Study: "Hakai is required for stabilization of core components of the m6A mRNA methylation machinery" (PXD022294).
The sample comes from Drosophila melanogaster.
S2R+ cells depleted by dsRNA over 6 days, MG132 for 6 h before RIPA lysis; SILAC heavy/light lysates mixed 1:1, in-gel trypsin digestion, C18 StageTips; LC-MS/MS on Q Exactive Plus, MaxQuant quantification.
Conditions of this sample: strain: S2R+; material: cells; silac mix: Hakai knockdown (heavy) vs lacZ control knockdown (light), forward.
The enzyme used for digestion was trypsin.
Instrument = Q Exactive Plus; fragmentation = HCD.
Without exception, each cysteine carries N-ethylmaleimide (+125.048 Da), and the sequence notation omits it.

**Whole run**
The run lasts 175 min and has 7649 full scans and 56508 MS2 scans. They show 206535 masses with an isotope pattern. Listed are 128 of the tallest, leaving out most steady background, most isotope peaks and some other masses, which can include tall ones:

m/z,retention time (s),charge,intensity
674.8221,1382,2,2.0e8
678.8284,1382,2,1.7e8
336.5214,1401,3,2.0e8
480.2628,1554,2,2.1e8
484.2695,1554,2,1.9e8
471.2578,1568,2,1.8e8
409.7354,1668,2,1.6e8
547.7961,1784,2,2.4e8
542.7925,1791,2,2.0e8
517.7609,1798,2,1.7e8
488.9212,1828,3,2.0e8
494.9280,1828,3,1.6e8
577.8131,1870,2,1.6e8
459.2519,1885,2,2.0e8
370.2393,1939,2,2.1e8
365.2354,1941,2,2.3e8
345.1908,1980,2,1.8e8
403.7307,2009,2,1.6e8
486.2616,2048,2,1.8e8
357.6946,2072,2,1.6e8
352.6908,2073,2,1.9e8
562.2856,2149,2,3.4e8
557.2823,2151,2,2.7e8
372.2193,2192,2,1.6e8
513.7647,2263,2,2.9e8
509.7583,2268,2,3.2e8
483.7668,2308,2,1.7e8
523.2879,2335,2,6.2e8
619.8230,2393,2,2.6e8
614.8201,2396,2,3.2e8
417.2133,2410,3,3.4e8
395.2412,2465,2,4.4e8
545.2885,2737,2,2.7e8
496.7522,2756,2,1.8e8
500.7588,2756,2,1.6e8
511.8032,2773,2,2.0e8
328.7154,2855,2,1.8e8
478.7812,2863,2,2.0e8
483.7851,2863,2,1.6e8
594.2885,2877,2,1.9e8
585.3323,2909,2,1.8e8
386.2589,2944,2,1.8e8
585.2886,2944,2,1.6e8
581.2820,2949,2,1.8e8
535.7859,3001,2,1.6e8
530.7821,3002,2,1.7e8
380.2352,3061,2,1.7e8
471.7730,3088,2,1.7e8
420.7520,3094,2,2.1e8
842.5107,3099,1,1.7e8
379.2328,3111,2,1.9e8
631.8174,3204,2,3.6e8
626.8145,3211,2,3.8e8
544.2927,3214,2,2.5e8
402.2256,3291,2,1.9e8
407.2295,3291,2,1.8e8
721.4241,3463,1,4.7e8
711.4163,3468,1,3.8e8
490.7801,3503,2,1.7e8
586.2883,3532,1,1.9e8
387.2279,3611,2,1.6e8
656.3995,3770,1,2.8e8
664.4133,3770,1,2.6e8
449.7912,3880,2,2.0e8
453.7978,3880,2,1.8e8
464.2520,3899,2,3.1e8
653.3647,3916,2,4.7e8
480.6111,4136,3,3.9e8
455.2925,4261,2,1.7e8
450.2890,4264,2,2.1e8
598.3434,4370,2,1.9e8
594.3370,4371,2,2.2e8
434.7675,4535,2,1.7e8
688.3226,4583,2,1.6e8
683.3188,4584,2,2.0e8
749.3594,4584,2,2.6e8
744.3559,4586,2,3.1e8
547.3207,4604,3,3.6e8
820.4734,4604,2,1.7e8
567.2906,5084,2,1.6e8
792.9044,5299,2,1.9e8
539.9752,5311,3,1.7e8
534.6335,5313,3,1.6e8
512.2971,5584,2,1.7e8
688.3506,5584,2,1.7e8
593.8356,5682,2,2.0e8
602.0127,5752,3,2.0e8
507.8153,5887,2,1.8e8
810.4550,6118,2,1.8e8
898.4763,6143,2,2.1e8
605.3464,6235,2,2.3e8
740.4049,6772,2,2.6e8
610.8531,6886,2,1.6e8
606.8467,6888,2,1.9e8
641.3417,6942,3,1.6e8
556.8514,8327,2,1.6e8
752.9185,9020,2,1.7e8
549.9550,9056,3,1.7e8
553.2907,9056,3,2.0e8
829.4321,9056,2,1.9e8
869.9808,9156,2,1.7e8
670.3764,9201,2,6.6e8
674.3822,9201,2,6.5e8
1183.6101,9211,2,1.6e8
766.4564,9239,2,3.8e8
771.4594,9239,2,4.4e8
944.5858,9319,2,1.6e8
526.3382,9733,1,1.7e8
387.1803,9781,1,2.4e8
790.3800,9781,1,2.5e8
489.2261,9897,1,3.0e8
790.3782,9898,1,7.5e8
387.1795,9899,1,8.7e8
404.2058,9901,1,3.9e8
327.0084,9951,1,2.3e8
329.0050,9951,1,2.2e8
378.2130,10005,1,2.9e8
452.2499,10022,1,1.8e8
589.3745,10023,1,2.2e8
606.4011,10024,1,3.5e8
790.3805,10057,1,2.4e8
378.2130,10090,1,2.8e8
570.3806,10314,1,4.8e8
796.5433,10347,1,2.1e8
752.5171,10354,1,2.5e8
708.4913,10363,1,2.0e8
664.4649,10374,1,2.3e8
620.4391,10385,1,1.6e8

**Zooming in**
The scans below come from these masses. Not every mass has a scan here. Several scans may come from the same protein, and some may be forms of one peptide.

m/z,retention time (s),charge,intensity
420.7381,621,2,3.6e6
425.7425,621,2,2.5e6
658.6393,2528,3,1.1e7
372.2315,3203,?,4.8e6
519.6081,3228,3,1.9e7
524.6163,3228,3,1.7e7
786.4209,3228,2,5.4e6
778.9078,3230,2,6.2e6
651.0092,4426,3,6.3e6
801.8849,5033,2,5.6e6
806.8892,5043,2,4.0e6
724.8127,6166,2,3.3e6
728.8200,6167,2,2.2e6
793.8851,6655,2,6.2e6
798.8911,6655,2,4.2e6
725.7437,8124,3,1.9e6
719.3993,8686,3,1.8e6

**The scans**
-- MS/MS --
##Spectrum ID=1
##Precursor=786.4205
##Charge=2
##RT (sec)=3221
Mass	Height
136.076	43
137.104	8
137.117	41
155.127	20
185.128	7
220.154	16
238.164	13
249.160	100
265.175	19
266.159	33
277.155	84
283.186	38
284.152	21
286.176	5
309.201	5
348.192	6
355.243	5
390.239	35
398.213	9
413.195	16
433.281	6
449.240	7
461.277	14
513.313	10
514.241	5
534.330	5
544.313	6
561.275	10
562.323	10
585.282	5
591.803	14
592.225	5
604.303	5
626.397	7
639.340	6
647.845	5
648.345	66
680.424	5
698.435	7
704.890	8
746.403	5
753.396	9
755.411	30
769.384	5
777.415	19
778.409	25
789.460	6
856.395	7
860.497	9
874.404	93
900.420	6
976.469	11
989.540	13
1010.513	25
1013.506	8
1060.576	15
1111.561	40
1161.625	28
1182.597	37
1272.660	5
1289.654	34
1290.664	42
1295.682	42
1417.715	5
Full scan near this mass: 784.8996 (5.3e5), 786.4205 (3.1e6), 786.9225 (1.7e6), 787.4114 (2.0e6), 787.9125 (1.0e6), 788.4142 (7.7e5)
Peak annotations: 155.127 is y1 | 283.186 is y2 | 398.213 is y3 | 561.275 is y4 | 874.404 is y7 | 1010.513 is y8 | 1111.561 is y9 | 1182.597 is y10 | 591.803 is y10^2+ | 1295.682 is y11 | 648.345 is y11^2+ | 704.890 is y12^2+ | 277.155 is b2 | 390.239 is b3 | 461.277 is b4 | 562.323 is b5 | 698.435 is b6 | 1289.654 is b11 | 1417.715 is b12 | 137.117 is y1-H2O | 265.175 is y2-H2O | 266.159 is y2-NH3 | 856.395 is y7-H2O | 639.340 is y11-H2O^2+ | 544.313 is b5-H2O | 680.424 is b6-H2O | 249.160 is a2 | 433.281 is a4 | 534.330 is a5 | 777.415 is prec-H2O^2+ | 185.128 is int(LA) | 220.154 is int(TK(+8)-H2O) | 238.164 is int(TK(+8)) | 286.176 is int(LAT) | 309.201 is int(ATK(+8)) | 592.225 is int(PSEYD) | 136.076 is immonium Y | 1290.664 is b11 13C
Top hit: YILATK(+8)PSEYDQK(+8), 99%
From: long-chain-fatty-acid--CoA ligase (Fatp1, E1JHE4)

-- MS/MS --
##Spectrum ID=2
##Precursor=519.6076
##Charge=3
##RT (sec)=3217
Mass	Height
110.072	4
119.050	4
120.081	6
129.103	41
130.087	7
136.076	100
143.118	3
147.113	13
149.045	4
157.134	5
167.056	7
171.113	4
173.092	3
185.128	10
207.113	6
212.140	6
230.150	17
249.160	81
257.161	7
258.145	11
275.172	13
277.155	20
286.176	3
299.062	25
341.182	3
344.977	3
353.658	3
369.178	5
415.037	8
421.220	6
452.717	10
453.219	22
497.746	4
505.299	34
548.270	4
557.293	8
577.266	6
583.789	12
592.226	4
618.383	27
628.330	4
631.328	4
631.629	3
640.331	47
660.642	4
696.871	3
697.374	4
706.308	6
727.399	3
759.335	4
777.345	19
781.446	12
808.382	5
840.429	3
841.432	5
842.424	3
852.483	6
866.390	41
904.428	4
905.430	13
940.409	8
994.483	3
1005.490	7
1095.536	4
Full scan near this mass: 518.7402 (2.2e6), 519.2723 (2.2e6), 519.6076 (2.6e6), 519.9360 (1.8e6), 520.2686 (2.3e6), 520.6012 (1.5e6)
Peak annotations: 147.113 is y1 | 275.172 is y2 | 866.390 is y7 | 994.483 is y8 | 497.746 is y8^2+ | 1095.536 is y9 | 548.270 is y9^2+ | 583.789 is y10^2+ | 640.331 is y11^2+ | 696.871 is y12^2+ | 277.155 is b2 | 129.103 is y1-H2O | 130.087 is y1-NH3 | 257.161 is y2-H2O | 258.145 is y2-NH3 | 631.328 is y11-H2O^2+ | 249.160 is a2 | 157.134 is int(LA-CO) | 173.092 is int(AT) | 185.128 is int(LA) | 212.140 is int(TK-H2O) | 230.150 is int(TK) | 286.176 is int(LAT) | 592.226 is int(PSEYD) | 136.076 is immonium Y | 697.374 is y12^2+ 13C
Top hit: YILATKPSEYDQK picked at isotope +1, 99%
From: long-chain-fatty-acid--CoA ligase (Fatp1, E1JHE4)

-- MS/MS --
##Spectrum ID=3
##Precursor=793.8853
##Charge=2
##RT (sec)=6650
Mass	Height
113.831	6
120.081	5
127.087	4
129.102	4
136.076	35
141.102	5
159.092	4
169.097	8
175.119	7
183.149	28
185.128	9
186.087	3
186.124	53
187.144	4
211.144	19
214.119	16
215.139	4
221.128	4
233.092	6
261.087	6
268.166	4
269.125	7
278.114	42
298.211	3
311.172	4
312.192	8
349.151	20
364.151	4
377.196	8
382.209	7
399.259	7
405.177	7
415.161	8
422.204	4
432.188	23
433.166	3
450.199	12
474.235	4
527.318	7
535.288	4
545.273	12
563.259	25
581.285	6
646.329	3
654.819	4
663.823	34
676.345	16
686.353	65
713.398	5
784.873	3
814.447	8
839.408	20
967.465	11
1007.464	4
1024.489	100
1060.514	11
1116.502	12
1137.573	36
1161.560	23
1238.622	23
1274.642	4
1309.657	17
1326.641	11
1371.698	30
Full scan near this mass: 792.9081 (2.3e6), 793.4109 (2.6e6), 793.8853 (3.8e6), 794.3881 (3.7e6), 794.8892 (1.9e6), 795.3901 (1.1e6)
Peak annotations: 175.119 is y1 | 377.196 is y3 | 563.259 is y5 | 676.345 is y6 | 839.408 is y7 | 967.465 is y8 | 1024.489 is y9 | 1137.573 is y10 | 1238.622 is y11 | 1309.657 is y12 | 278.114 is b2 | 349.151 is b3 | 450.199 is b4 | 646.329 is y12-H2O^2+ | 261.087 is b2-NH3 | 432.188 is b4-H2O | 545.273 is b5-H2O | 422.204 is a4 | 784.873 is prec-H2O^2+ | 186.087 is int(NA) | 187.144 is int(TI-CO) | 215.139 is int(TI) | 136.076 is immonium Y
Top hit: YNATIGQYIGEMAR, 99%
From: long-chain-fatty-acid--CoA ligase (Fatp1, E1JHE4)

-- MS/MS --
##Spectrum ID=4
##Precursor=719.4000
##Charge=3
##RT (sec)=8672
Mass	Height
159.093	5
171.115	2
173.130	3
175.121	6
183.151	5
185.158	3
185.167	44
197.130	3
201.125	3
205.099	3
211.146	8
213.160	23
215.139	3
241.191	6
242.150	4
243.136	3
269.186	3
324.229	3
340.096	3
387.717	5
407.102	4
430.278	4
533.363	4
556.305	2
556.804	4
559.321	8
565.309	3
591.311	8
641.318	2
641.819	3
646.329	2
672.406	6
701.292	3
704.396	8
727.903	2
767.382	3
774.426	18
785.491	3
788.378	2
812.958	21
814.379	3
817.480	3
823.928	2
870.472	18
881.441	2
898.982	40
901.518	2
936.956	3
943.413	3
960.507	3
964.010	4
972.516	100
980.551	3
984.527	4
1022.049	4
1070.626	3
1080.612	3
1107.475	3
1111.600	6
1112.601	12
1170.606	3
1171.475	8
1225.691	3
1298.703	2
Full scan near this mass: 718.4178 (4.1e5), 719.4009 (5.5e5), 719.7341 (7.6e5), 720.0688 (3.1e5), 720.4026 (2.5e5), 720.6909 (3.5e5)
Peak annotations: 175.121 is y1 | 774.426 is y6 | 387.717 is y6^2+ | 960.507 is y7 | 1298.703 is y10 | 727.903 is y11^2+ | 812.958 is y13^2+ | 870.472 is y14^2+ | 898.982 is y15^2+ | 972.516 is y16^2+ | 1022.049 is y17^2+ | 213.160 is b2 | 964.010 is y16-NH3^2+ | 185.167 is a2 | 171.115 is int(GL) | 205.099 is int(FG) | 242.150 is int(QI) | 159.093 is immonium W
Top hit: LVFGN(deam)GLRPQIWPQFVQR, 99%
From: long-chain-fatty-acid--CoA ligase (Fatp1, E1JHE4)

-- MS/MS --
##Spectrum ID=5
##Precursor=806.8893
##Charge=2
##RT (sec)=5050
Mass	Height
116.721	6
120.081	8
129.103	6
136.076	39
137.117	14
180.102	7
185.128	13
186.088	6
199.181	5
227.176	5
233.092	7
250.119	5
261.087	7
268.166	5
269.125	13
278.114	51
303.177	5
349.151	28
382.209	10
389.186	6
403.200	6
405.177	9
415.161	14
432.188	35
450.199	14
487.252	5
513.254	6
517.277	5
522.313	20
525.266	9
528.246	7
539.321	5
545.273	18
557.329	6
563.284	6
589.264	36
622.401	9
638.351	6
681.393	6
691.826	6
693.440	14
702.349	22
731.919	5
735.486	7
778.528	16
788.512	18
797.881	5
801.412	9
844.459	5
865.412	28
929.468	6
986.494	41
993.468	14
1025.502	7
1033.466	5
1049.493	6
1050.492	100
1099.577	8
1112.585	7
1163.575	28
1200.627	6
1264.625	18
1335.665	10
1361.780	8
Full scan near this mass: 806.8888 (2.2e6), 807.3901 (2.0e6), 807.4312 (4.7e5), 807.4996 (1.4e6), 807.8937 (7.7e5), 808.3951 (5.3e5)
Against scan 3, the neutral mass is about 26.01 Da heavier. Shared peaks include scan 3's b2, b3 and b4. Shifted by that mass: scan 3's y3 to 403.200, y5 to 589.264, y6 to 702.349, y7 to 865.412, y8 to 993.468.
Peak annotations: 185.128 is y1 | 403.200 is y3 | 589.264 is y5 | 702.349 is y6 | 865.412 is y7 | 993.468 is y8 | 1050.492 is y9 | 1163.575 is y10 | 1264.625 is y11 | 1335.665 is y12 | 278.114 is b2 | 349.151 is b3 | 450.199 is b4 | 563.284 is b5 | 525.266 is y5-CH4SO | 638.351 is y6-CH4SO | 801.412 is y7-CH4SO | 929.468 is y8-CH4SO | 986.494 is y9-CH4SO | 1033.466 is y9-NH3 | 1099.577 is y10-CH4SO | 1200.627 is y11-CH4SO | 261.087 is b2-NH3 | 432.188 is b4-H2O | 545.273 is b5-H2O | 250.119 is a2 | 797.881 is prec-H2O^2+ | 186.088 is int(NA) | 136.076 is immonium Y
Top hit: YNATIGQYIGEM(ox)AR(+10), 99%
From: long-chain-fatty-acid--CoA ligase (Fatp1, E1JHE4)

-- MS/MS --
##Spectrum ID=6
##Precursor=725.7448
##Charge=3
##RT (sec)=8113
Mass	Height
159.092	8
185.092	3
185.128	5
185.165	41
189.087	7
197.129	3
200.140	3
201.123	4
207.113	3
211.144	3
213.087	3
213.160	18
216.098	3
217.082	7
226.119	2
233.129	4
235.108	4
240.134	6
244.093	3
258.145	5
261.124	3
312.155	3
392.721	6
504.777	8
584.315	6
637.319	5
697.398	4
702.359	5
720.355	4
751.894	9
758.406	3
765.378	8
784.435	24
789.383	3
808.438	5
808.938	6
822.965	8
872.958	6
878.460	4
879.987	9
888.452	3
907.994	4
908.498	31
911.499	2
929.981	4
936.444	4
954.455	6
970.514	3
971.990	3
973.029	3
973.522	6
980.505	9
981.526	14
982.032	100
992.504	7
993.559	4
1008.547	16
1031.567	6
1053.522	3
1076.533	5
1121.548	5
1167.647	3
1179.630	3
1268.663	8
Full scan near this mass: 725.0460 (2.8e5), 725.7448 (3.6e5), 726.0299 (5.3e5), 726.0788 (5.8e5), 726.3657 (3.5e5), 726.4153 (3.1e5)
Against scan 4, this peptide measures about 19.03 Da heavier. Shared peaks include scan 4's b2. Shifted by that mass, divided by the ion's charge: that scan's y14^2+ to 879.987, y15^2+ to 908.498, y16^2+ to 982.032, y17^2+ to 1031.567.
Peak annotations: 185.128 is y1 | 784.435 is y6 | 392.721 is y6^2+ | 970.514 is y7 | 822.965 is y13^2+ | 879.987 is y14^2+ | 908.498 is y15^2+ | 982.032 is y16^2+ | 1031.567 is y17^2+ | 213.160 is b2 | 973.522 is y16-NH3^2+ | 185.165 is a2 | 226.119 is int(PQ) | 159.092 is immonium W
Top hit: LVFGNGLR(+10)PQIWPQFVQR(+10), 99%
From: long-chain-fatty-acid--CoA ligase (Fatp1, E1JHE4)

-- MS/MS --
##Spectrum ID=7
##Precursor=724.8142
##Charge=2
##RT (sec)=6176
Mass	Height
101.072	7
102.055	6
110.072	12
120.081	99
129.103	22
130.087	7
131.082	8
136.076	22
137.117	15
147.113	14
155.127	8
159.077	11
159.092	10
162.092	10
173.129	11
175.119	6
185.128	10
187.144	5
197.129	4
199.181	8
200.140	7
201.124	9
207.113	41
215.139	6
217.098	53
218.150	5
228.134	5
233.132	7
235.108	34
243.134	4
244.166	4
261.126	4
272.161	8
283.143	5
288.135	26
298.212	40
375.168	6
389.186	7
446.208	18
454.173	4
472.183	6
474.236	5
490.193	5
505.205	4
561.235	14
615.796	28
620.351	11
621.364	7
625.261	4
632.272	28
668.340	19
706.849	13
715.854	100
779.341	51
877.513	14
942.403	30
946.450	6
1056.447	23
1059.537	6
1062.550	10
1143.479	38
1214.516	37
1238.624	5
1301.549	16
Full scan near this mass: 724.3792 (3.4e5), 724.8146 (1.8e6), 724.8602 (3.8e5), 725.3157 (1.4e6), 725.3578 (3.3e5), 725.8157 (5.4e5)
Peak annotations: 147.113 is y1 | 218.150 is y2 | 446.208 is y3 | 561.235 is y4 | 632.272 is y5 | 779.341 is y6 | 942.403 is y7 | 1056.447 is y8 | 1143.479 is y9 | 1214.516 is y10 | 1301.549 is y11 | 235.108 is b2 | 129.103 is y1-H2O | 130.087 is y1-NH3 | 200.140 is y2-H2O | 201.124 is y2-NH3 | 217.098 is b2-H2O | 288.135 is b3-H2O | 375.168 is b4-H2O | 490.193 is b5-NH3 | 207.113 is a2 | 131.082 is int(SA-CO) | 159.077 is int(SA) | 120.081 is immonium F | 136.076 is immonium Y
Top hit: FSASNYFADCAK, 99%
From: long-chain-fatty-acid--CoA ligase (Fatp1, E1JHE4)

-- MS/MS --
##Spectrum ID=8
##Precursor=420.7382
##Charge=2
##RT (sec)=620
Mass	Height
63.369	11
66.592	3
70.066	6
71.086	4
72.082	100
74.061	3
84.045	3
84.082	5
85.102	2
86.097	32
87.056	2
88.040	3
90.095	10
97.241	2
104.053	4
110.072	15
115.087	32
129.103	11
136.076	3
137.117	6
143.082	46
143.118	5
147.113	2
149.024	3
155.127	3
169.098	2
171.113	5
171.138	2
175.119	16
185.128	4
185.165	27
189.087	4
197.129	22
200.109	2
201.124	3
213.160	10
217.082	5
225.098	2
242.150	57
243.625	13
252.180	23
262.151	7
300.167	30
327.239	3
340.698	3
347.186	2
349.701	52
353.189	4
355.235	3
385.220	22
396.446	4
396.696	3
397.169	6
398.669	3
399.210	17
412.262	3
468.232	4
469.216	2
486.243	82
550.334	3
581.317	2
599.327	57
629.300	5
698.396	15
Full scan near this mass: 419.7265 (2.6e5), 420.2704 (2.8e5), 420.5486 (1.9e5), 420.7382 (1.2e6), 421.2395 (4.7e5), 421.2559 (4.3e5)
Peak annotations: 175.119 is y1 | 262.151 is y2 | 399.210 is y3 | 486.243 is y4 | 243.625 is y4^2+ | 599.327 is y5 | 300.167 is y5^2+ | 698.396 is y6 | 349.701 is y6^2+ | 385.220 is y7^2+ | 143.082 is b2 | 242.150 is b3 | 355.235 is b4 | 468.232 is y4-H2O | 469.216 is y4-NH3 | 581.317 is y5-H2O | 340.698 is y6-H2O^2+ | 115.087 is a2 | 327.239 is a4 | 143.118 is int(AV-CO) | 171.113 is int(AV) | 185.165 is int(VI-CO) | 201.124 is int(IS) | 213.160 is int(VI) | 225.098 is int(SH) | 72.082 is immonium V | 86.097 is immonium L/I | 110.072 is immonium H
Top hit: AAVISHSR, 99%
From: long-chain-fatty-acid--CoA ligase (Fatp1, E1JHE4)

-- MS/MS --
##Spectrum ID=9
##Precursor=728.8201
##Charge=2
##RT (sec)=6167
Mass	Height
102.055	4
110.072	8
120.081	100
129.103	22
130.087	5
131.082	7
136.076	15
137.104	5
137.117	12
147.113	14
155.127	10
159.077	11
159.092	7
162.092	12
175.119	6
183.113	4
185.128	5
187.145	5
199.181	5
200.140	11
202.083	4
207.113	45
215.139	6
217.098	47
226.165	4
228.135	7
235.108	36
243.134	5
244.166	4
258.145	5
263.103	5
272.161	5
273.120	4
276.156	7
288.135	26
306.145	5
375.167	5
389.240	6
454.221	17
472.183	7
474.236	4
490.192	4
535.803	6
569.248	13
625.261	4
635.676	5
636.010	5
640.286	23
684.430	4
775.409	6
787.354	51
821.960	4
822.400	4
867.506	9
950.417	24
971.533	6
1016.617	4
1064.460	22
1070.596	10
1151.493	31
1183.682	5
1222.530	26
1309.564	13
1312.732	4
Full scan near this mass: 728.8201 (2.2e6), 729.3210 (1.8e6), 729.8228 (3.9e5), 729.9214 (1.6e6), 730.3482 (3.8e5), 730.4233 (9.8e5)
Relative to scan 7, this peptide measures about 8.01 Da heavier. Shared peaks include scan 7's b2. Moved by the same mass: scan 7's y1 to 155.127, y2 to 226.165, y3 to 454.221, y4 to 569.248, y5 to 640.286.
Peak annotations: 155.127 is y1 | 226.165 is y2 | 454.221 is y3 | 569.248 is y4 | 640.286 is y5 | 787.354 is y6 | 950.417 is y7 | 1064.460 is y8 | 1151.493 is y9 | 1222.530 is y10 | 1309.564 is y11 | 235.108 is b2 | 306.145 is b3 | 137.117 is y1-H2O | 217.098 is b2-H2O | 288.135 is b3-H2O | 375.167 is b4-H2O | 490.192 is b5-NH3 | 207.113 is a2 | 131.082 is int(SA-CO) | 159.077 is int(SA) | 202.083 is int(SN) | 273.120 is int(ASN) | 120.081 is immonium F | 136.076 is immonium Y
Top hit: FSASNYFADCAK(+8), 99%
From: long-chain-fatty-acid--CoA ligase (Fatp1, E1JHE4)

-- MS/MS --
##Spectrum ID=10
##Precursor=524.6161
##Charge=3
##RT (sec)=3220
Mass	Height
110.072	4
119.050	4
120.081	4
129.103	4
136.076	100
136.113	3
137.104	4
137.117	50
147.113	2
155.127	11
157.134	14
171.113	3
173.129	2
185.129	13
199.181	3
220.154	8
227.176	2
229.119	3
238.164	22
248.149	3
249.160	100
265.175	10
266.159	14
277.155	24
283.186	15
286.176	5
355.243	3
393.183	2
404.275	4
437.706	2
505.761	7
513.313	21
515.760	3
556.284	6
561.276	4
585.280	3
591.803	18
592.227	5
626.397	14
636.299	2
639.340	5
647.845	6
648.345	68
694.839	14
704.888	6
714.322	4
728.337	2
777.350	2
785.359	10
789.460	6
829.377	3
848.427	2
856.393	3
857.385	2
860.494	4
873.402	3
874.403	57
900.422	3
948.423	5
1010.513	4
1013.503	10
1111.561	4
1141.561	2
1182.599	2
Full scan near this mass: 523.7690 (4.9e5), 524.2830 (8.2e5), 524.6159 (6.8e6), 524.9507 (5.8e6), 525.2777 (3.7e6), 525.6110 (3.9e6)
The same neutral mass as scan 1, at another charge and at about the same time. The peaks in common include scan 1's y4, y7, y8, y9, y10, y10^2+, y11^2+ and y12^2+.
Peak annotations: 155.127 is y1 | 283.186 is y2 | 561.276 is y4 | 777.350 is y6 | 874.403 is y7 | 437.706 is y7^2+ | 1010.513 is y8 | 505.761 is y8^2+ | 1111.561 is y9 | 556.284 is y9^2+ | 1182.599 is y10 | 591.803 is y10^2+ | 648.345 is y11^2+ | 704.888 is y12^2+ | 277.155 is b2 | 137.117 is y1-H2O | 265.175 is y2-H2O | 266.159 is y2-NH3 | 856.393 is y7-H2O | 857.385 is y7-NH3 | 639.340 is y11-H2O^2+ | 249.160 is a2 | 157.134 is int(LA-CO) | 185.129 is int(LA) | 199.181 is int(IL-CO) | 220.154 is int(TK(+8)-H2O) | 227.176 is int(IL) | 238.164 is int(TK(+8)) | 286.176 is int(LAT) | 592.227 is int(PSEYD) | 136.076 is immonium Y
Top hit: YILATK(+8)PSEYDQK(+8), 99%
From: long-chain-fatty-acid--CoA ligase (Fatp1, E1JHE4)

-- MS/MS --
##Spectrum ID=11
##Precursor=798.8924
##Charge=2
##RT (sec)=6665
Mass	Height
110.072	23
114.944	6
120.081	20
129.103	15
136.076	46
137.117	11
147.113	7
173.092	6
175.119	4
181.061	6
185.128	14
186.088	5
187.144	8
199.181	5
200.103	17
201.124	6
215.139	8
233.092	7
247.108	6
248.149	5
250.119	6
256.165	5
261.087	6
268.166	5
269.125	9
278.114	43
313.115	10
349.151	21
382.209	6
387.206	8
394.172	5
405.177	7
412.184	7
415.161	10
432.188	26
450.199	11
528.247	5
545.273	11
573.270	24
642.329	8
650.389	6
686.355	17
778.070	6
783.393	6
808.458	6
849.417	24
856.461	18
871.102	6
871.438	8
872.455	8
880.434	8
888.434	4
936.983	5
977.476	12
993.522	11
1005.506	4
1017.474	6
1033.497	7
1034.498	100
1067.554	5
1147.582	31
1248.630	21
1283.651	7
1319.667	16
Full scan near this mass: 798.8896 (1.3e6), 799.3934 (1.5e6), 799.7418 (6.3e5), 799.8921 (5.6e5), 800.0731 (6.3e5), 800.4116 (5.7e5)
Against scan 3, this peptide measures about 10.01 Da heavier. Recurring here: that scan's b2, b3 and b4. Shifted by that mass: that scan's y1 to 185.128, y3 to 387.206, y5 to 573.270, y6 to 686.355, y7 to 849.417.
Peak annotations: 185.128 is y1 | 256.165 is y2 | 387.206 is y3 | 573.270 is y5 | 686.355 is y6 | 849.417 is y7 | 977.476 is y8 | 1034.498 is y9 | 1147.582 is y10 | 1248.630 is y11 | 1319.667 is y12 | 278.114 is b2 | 349.151 is b3 | 450.199 is b4 | 1017.474 is y9-NH3 | 261.087 is b2-NH3 | 432.188 is b4-H2O | 545.273 is b5-H2O | 250.119 is a2 | 173.092 is int(AT) | 186.088 is int(NA) | 187.144 is int(TI-CO) | 215.139 is int(TI) | 136.076 is immonium Y
Top hit: YNATIGQYIGEMAR(+10), 99%
From: long-chain-fatty-acid--CoA ligase (Fatp1, E1JHE4)

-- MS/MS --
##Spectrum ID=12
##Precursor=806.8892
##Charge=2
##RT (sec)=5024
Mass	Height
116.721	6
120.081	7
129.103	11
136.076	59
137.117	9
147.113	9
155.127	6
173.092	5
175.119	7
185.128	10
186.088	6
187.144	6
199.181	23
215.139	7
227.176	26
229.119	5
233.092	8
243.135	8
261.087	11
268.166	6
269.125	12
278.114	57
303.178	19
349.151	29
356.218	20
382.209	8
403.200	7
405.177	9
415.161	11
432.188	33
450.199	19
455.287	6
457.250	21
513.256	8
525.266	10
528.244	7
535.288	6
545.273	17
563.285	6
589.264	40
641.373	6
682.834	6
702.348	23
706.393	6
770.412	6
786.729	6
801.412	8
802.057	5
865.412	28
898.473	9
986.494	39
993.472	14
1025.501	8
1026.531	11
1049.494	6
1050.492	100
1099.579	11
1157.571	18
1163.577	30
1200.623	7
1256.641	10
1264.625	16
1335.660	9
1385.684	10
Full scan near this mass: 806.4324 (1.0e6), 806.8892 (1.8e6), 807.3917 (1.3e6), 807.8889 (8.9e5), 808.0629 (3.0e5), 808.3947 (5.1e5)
The same precursor as scan 5 and at about the same time. The peaks in common include scan 5's y5, y6, y7, y8, y9, y10, y11 and y12.
Peak annotations: 185.128 is y1 | 403.200 is y3 | 589.264 is y5 | 702.348 is y6 | 865.412 is y7 | 993.472 is y8 | 1050.492 is y9 | 1163.577 is y10 | 1264.625 is y11 | 1335.660 is y12 | 278.114 is b2 | 349.151 is b3 | 450.199 is b4 | 563.285 is b5 | 525.266 is y5-CH4SO | 801.412 is y7-CH4SO | 986.494 is y9-CH4SO | 1099.579 is y10-CH4SO | 1200.623 is y11-CH4SO | 261.087 is b2-NH3 | 432.188 is b4-H2O | 545.273 is b5-H2O | 535.288 is a5 | 173.092 is int(AT) | 186.088 is int(NA) | 187.144 is int(TI-CO) | 215.139 is int(TI) | 136.076 is immonium Y
Top hit: YNATIGQYIGEM(ox)AR(+10), 99%
From: long-chain-fatty-acid--CoA ligase (Fatp1, E1JHE4)

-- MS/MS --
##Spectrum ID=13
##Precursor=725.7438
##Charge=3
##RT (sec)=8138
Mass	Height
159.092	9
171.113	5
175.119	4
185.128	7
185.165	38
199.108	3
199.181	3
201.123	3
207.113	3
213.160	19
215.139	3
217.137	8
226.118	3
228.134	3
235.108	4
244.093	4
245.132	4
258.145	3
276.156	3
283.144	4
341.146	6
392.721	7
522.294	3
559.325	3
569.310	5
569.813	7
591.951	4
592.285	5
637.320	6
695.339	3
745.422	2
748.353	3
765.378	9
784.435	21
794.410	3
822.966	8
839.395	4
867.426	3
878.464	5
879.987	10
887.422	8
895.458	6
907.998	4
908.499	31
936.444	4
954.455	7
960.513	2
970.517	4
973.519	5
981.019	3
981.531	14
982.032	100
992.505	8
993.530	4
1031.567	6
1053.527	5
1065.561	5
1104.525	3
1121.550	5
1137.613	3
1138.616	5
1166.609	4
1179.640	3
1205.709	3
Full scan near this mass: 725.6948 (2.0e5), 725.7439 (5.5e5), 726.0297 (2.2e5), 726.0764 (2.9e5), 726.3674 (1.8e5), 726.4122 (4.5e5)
Same precursor as scan 6 and at about the same time. Recurring here: scan 6's y6, y6^2+, y7, y13^2+, y14^2+, y15^2+, y16^2+ and y17^2+.
Peak annotations: 185.128 is y1 | 559.325 is y4 | 784.435 is y6 | 392.721 is y6^2+ | 970.517 is y7 | 822.966 is y13^2+ | 879.987 is y14^2+ | 908.499 is y15^2+ | 982.032 is y16^2+ | 1031.567 is y17^2+ | 213.160 is b2 | 1205.709 is b11 | 973.519 is y16-NH3^2+ | 185.165 is a2 | 171.113 is int(GL) | 226.118 is int(PQ) | 228.134 is int(VQ) | 159.092 is immonium W
Top hit: LVFGNGLR(+10)PQIWPQFVQR(+10), 99%
From: long-chain-fatty-acid--CoA ligase (Fatp1, E1JHE4)

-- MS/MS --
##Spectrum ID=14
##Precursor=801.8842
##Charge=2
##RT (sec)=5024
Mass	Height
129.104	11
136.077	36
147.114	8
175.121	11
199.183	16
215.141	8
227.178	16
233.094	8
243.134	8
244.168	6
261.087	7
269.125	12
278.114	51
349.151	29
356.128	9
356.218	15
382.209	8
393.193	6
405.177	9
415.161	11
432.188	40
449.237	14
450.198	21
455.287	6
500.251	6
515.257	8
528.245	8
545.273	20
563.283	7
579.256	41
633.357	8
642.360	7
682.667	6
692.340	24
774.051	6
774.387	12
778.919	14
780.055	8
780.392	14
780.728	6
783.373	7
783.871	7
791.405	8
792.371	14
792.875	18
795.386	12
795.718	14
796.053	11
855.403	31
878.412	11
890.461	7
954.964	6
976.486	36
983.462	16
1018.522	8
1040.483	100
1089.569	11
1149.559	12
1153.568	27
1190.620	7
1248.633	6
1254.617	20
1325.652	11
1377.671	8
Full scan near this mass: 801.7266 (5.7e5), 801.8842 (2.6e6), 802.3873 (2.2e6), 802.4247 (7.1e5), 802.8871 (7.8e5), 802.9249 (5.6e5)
Relative to scan 12, this peptide measures about 10.01 Da lighter. Shared peaks include scan 12's b2, b3, b4 and b5. Shifted by that mass: scan 12's y1 to 175.121, y3 to 393.193, y5 to 579.256, y6 to 692.340, y7 to 855.403.
Peak annotations: 175.121 is y1 | 393.193 is y3 | 579.256 is y5 | 692.340 is y6 | 855.403 is y7 | 983.462 is y8 | 1040.483 is y9 | 1153.568 is y10 | 1254.617 is y11 | 1325.652 is y12 | 278.114 is b2 | 349.151 is b3 | 450.198 is b4 | 563.283 is b5 | 515.257 is y5-CH4SO | 791.405 is y7-CH4SO | 976.486 is y9-CH4SO | 1089.569 is y10-CH4SO | 1190.620 is y11-CH4SO | 261.087 is b2-NH3 | 432.188 is b4-H2O | 545.273 is b5-H2O | 792.875 is prec-H2O^2+ | 215.141 is int(TI) | 136.077 is immonium Y
Top hit: YNATIGQYIGEM(ox)AR, 99%
From: long-chain-fatty-acid--CoA ligase (Fatp1, E1JHE4)
Another precursor seems to contribute: ILEVMQQEAISTNK, 2+, precursor 802.43. Ions: 147.114 is y1 | 227.178 is b2 | 356.218 is b3 | 449.237 is y4 | 455.287 is b4 | 633.357 is y6 | 890.461 is y8 | 1018.522 is y9 | 1149.559 is y10 | 1248.633 is y11 | 1377.671 is y12

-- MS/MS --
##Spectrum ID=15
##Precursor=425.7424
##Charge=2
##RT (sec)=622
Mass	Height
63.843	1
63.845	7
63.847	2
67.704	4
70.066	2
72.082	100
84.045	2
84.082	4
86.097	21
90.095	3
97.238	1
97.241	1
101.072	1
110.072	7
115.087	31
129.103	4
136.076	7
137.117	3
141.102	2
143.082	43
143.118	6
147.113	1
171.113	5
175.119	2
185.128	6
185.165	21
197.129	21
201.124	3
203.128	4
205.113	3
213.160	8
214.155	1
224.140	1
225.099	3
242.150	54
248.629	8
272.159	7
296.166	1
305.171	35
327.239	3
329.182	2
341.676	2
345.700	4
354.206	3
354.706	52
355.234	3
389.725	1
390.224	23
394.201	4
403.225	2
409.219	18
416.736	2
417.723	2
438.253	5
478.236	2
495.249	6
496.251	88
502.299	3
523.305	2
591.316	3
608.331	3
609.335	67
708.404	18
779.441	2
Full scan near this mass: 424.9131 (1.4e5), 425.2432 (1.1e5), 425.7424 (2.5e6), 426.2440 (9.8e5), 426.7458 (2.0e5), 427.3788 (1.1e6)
Compared with scan 8, this peptide measures about 10.01 Da heavier. Shared peaks include scan 8's b2, b3 and b4. Moved by the same mass, divided by the ion's charge: that scan's y1 to 185.128, y2 to 272.159, y3 to 409.219, y4 to 496.251, y4^2+ to 248.629.
Peak annotations: 185.128 is y1 | 272.159 is y2 | 409.219 is y3 | 496.251 is y4 | 248.629 is y4^2+ | 609.335 is y5 | 305.171 is y5^2+ | 708.404 is y6 | 354.706 is y6^2+ | 779.441 is y7 | 390.224 is y7^2+ | 143.082 is b2 | 242.150 is b3 | 355.234 is b4 | 478.236 is y4-H2O | 296.166 is y5-H2O^2+ | 345.700 is y6-H2O^2+ | 224.140 is b3-H2O | 115.087 is a2 | 214.155 is a3 | 327.239 is a4 | 416.736 is prec-H2O^2+ | 143.118 is int(AV-CO) | 171.113 is int(AV) | 185.165 is int(VI-CO) | 201.124 is int(IS) | 213.160 is int(VI) | 225.099 is int(SH) | 72.082 is immonium V | 86.097 is immonium L/I | 110.072 is immonium H
Top hit: AAVISHSR(+10), 99%
From: long-chain-fatty-acid--CoA ligase (Fatp1, E1JHE4)

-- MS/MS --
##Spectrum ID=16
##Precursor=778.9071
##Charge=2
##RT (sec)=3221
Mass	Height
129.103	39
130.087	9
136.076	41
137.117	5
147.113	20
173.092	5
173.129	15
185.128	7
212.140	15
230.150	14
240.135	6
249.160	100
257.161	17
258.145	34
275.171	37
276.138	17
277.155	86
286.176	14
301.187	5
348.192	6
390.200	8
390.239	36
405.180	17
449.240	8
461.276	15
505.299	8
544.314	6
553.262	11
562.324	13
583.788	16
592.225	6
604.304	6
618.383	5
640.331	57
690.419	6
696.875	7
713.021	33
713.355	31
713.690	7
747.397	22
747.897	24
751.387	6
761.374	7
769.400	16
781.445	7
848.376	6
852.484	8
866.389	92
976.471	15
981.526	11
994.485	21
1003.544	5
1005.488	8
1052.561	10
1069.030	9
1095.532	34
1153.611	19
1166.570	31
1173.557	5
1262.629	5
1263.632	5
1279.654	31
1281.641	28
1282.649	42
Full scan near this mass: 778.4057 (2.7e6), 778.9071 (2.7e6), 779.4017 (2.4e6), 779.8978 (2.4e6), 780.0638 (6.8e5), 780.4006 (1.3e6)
Peak annotations: 147.113 is y1 | 275.171 is y2 | 390.200 is y3 | 553.262 is y4 | 866.389 is y7 | 994.485 is y8 | 1095.532 is y9 | 1166.570 is y10 | 583.788 is y10^2+ | 1279.654 is y11 | 640.331 is y11^2+ | 696.875 is y12^2+ | 277.155 is b2 | 390.239 is b3 | 461.276 is b4 | 562.324 is b5 | 690.419 is b6 | 1003.544 is b9 | 1281.641 is b11 | 129.103 is y1-H2O | 130.087 is y1-NH3 | 257.161 is y2-H2O | 258.145 is y2-NH3 | 848.376 is y7-H2O | 976.471 is y8-H2O | 1262.629 is y11-NH3 | 544.314 is b5-H2O | 1263.632 is b11-H2O | 249.160 is a2 | 769.400 is prec-H2O^2+ | 173.092 is int(AT) | 185.128 is int(LA) | 212.140 is int(TK-H2O) | 230.150 is int(TK) | 286.176 is int(LAT) | 301.187 is int(ATK) | 592.225 is int(PSEYD) | 136.076 is immonium Y | 1282.649 is b11 13C
Top hit: YILATKPSEYDQK picked at isotope +1, 99%
From: long-chain-fatty-acid--CoA ligase (Fatp1, E1JHE4)

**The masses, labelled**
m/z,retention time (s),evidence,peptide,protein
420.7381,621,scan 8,AAVISHSR,Fatp1
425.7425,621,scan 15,AAVISHSR(+10),Fatp1
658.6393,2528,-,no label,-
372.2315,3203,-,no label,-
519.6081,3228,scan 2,YILATKPSEYDQK picked at isotope +1,Fatp1
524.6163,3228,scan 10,YILATK(+8)PSEYDQK(+8),Fatp1
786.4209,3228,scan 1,YILATK(+8)PSEYDQK(+8),Fatp1
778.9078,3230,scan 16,YILATKPSEYDQK picked at isotope +1,Fatp1
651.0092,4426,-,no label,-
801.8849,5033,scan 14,YNATIGQYIGEM(ox)AR,Fatp1
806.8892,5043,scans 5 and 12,YNATIGQYIGEM(ox)AR(+10),Fatp1
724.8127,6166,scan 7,FSASNYFADCAK,Fatp1
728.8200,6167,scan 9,FSASNYFADCAK(+8),Fatp1
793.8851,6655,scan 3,YNATIGQYIGEMAR,Fatp1
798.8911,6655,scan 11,YNATIGQYIGEMAR(+10),Fatp1
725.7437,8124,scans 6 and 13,LVFGNGLR(+10)PQIWPQFVQR(+10),Fatp1
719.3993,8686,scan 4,LVFGN(deam)GLRPQIWPQFVQR,Fatp1

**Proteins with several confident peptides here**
- Scans 1, 2, 3, 4, 5, 6, 7, 8, 9, 10, 11, 12, 13, 14, 15 and 16: 5 peptides of long-chain-fatty-acid--CoA ligase (Fatp1, E1JHE4). These scans cover residues 359-366, 418-456 and 461-478 of its 746 residues.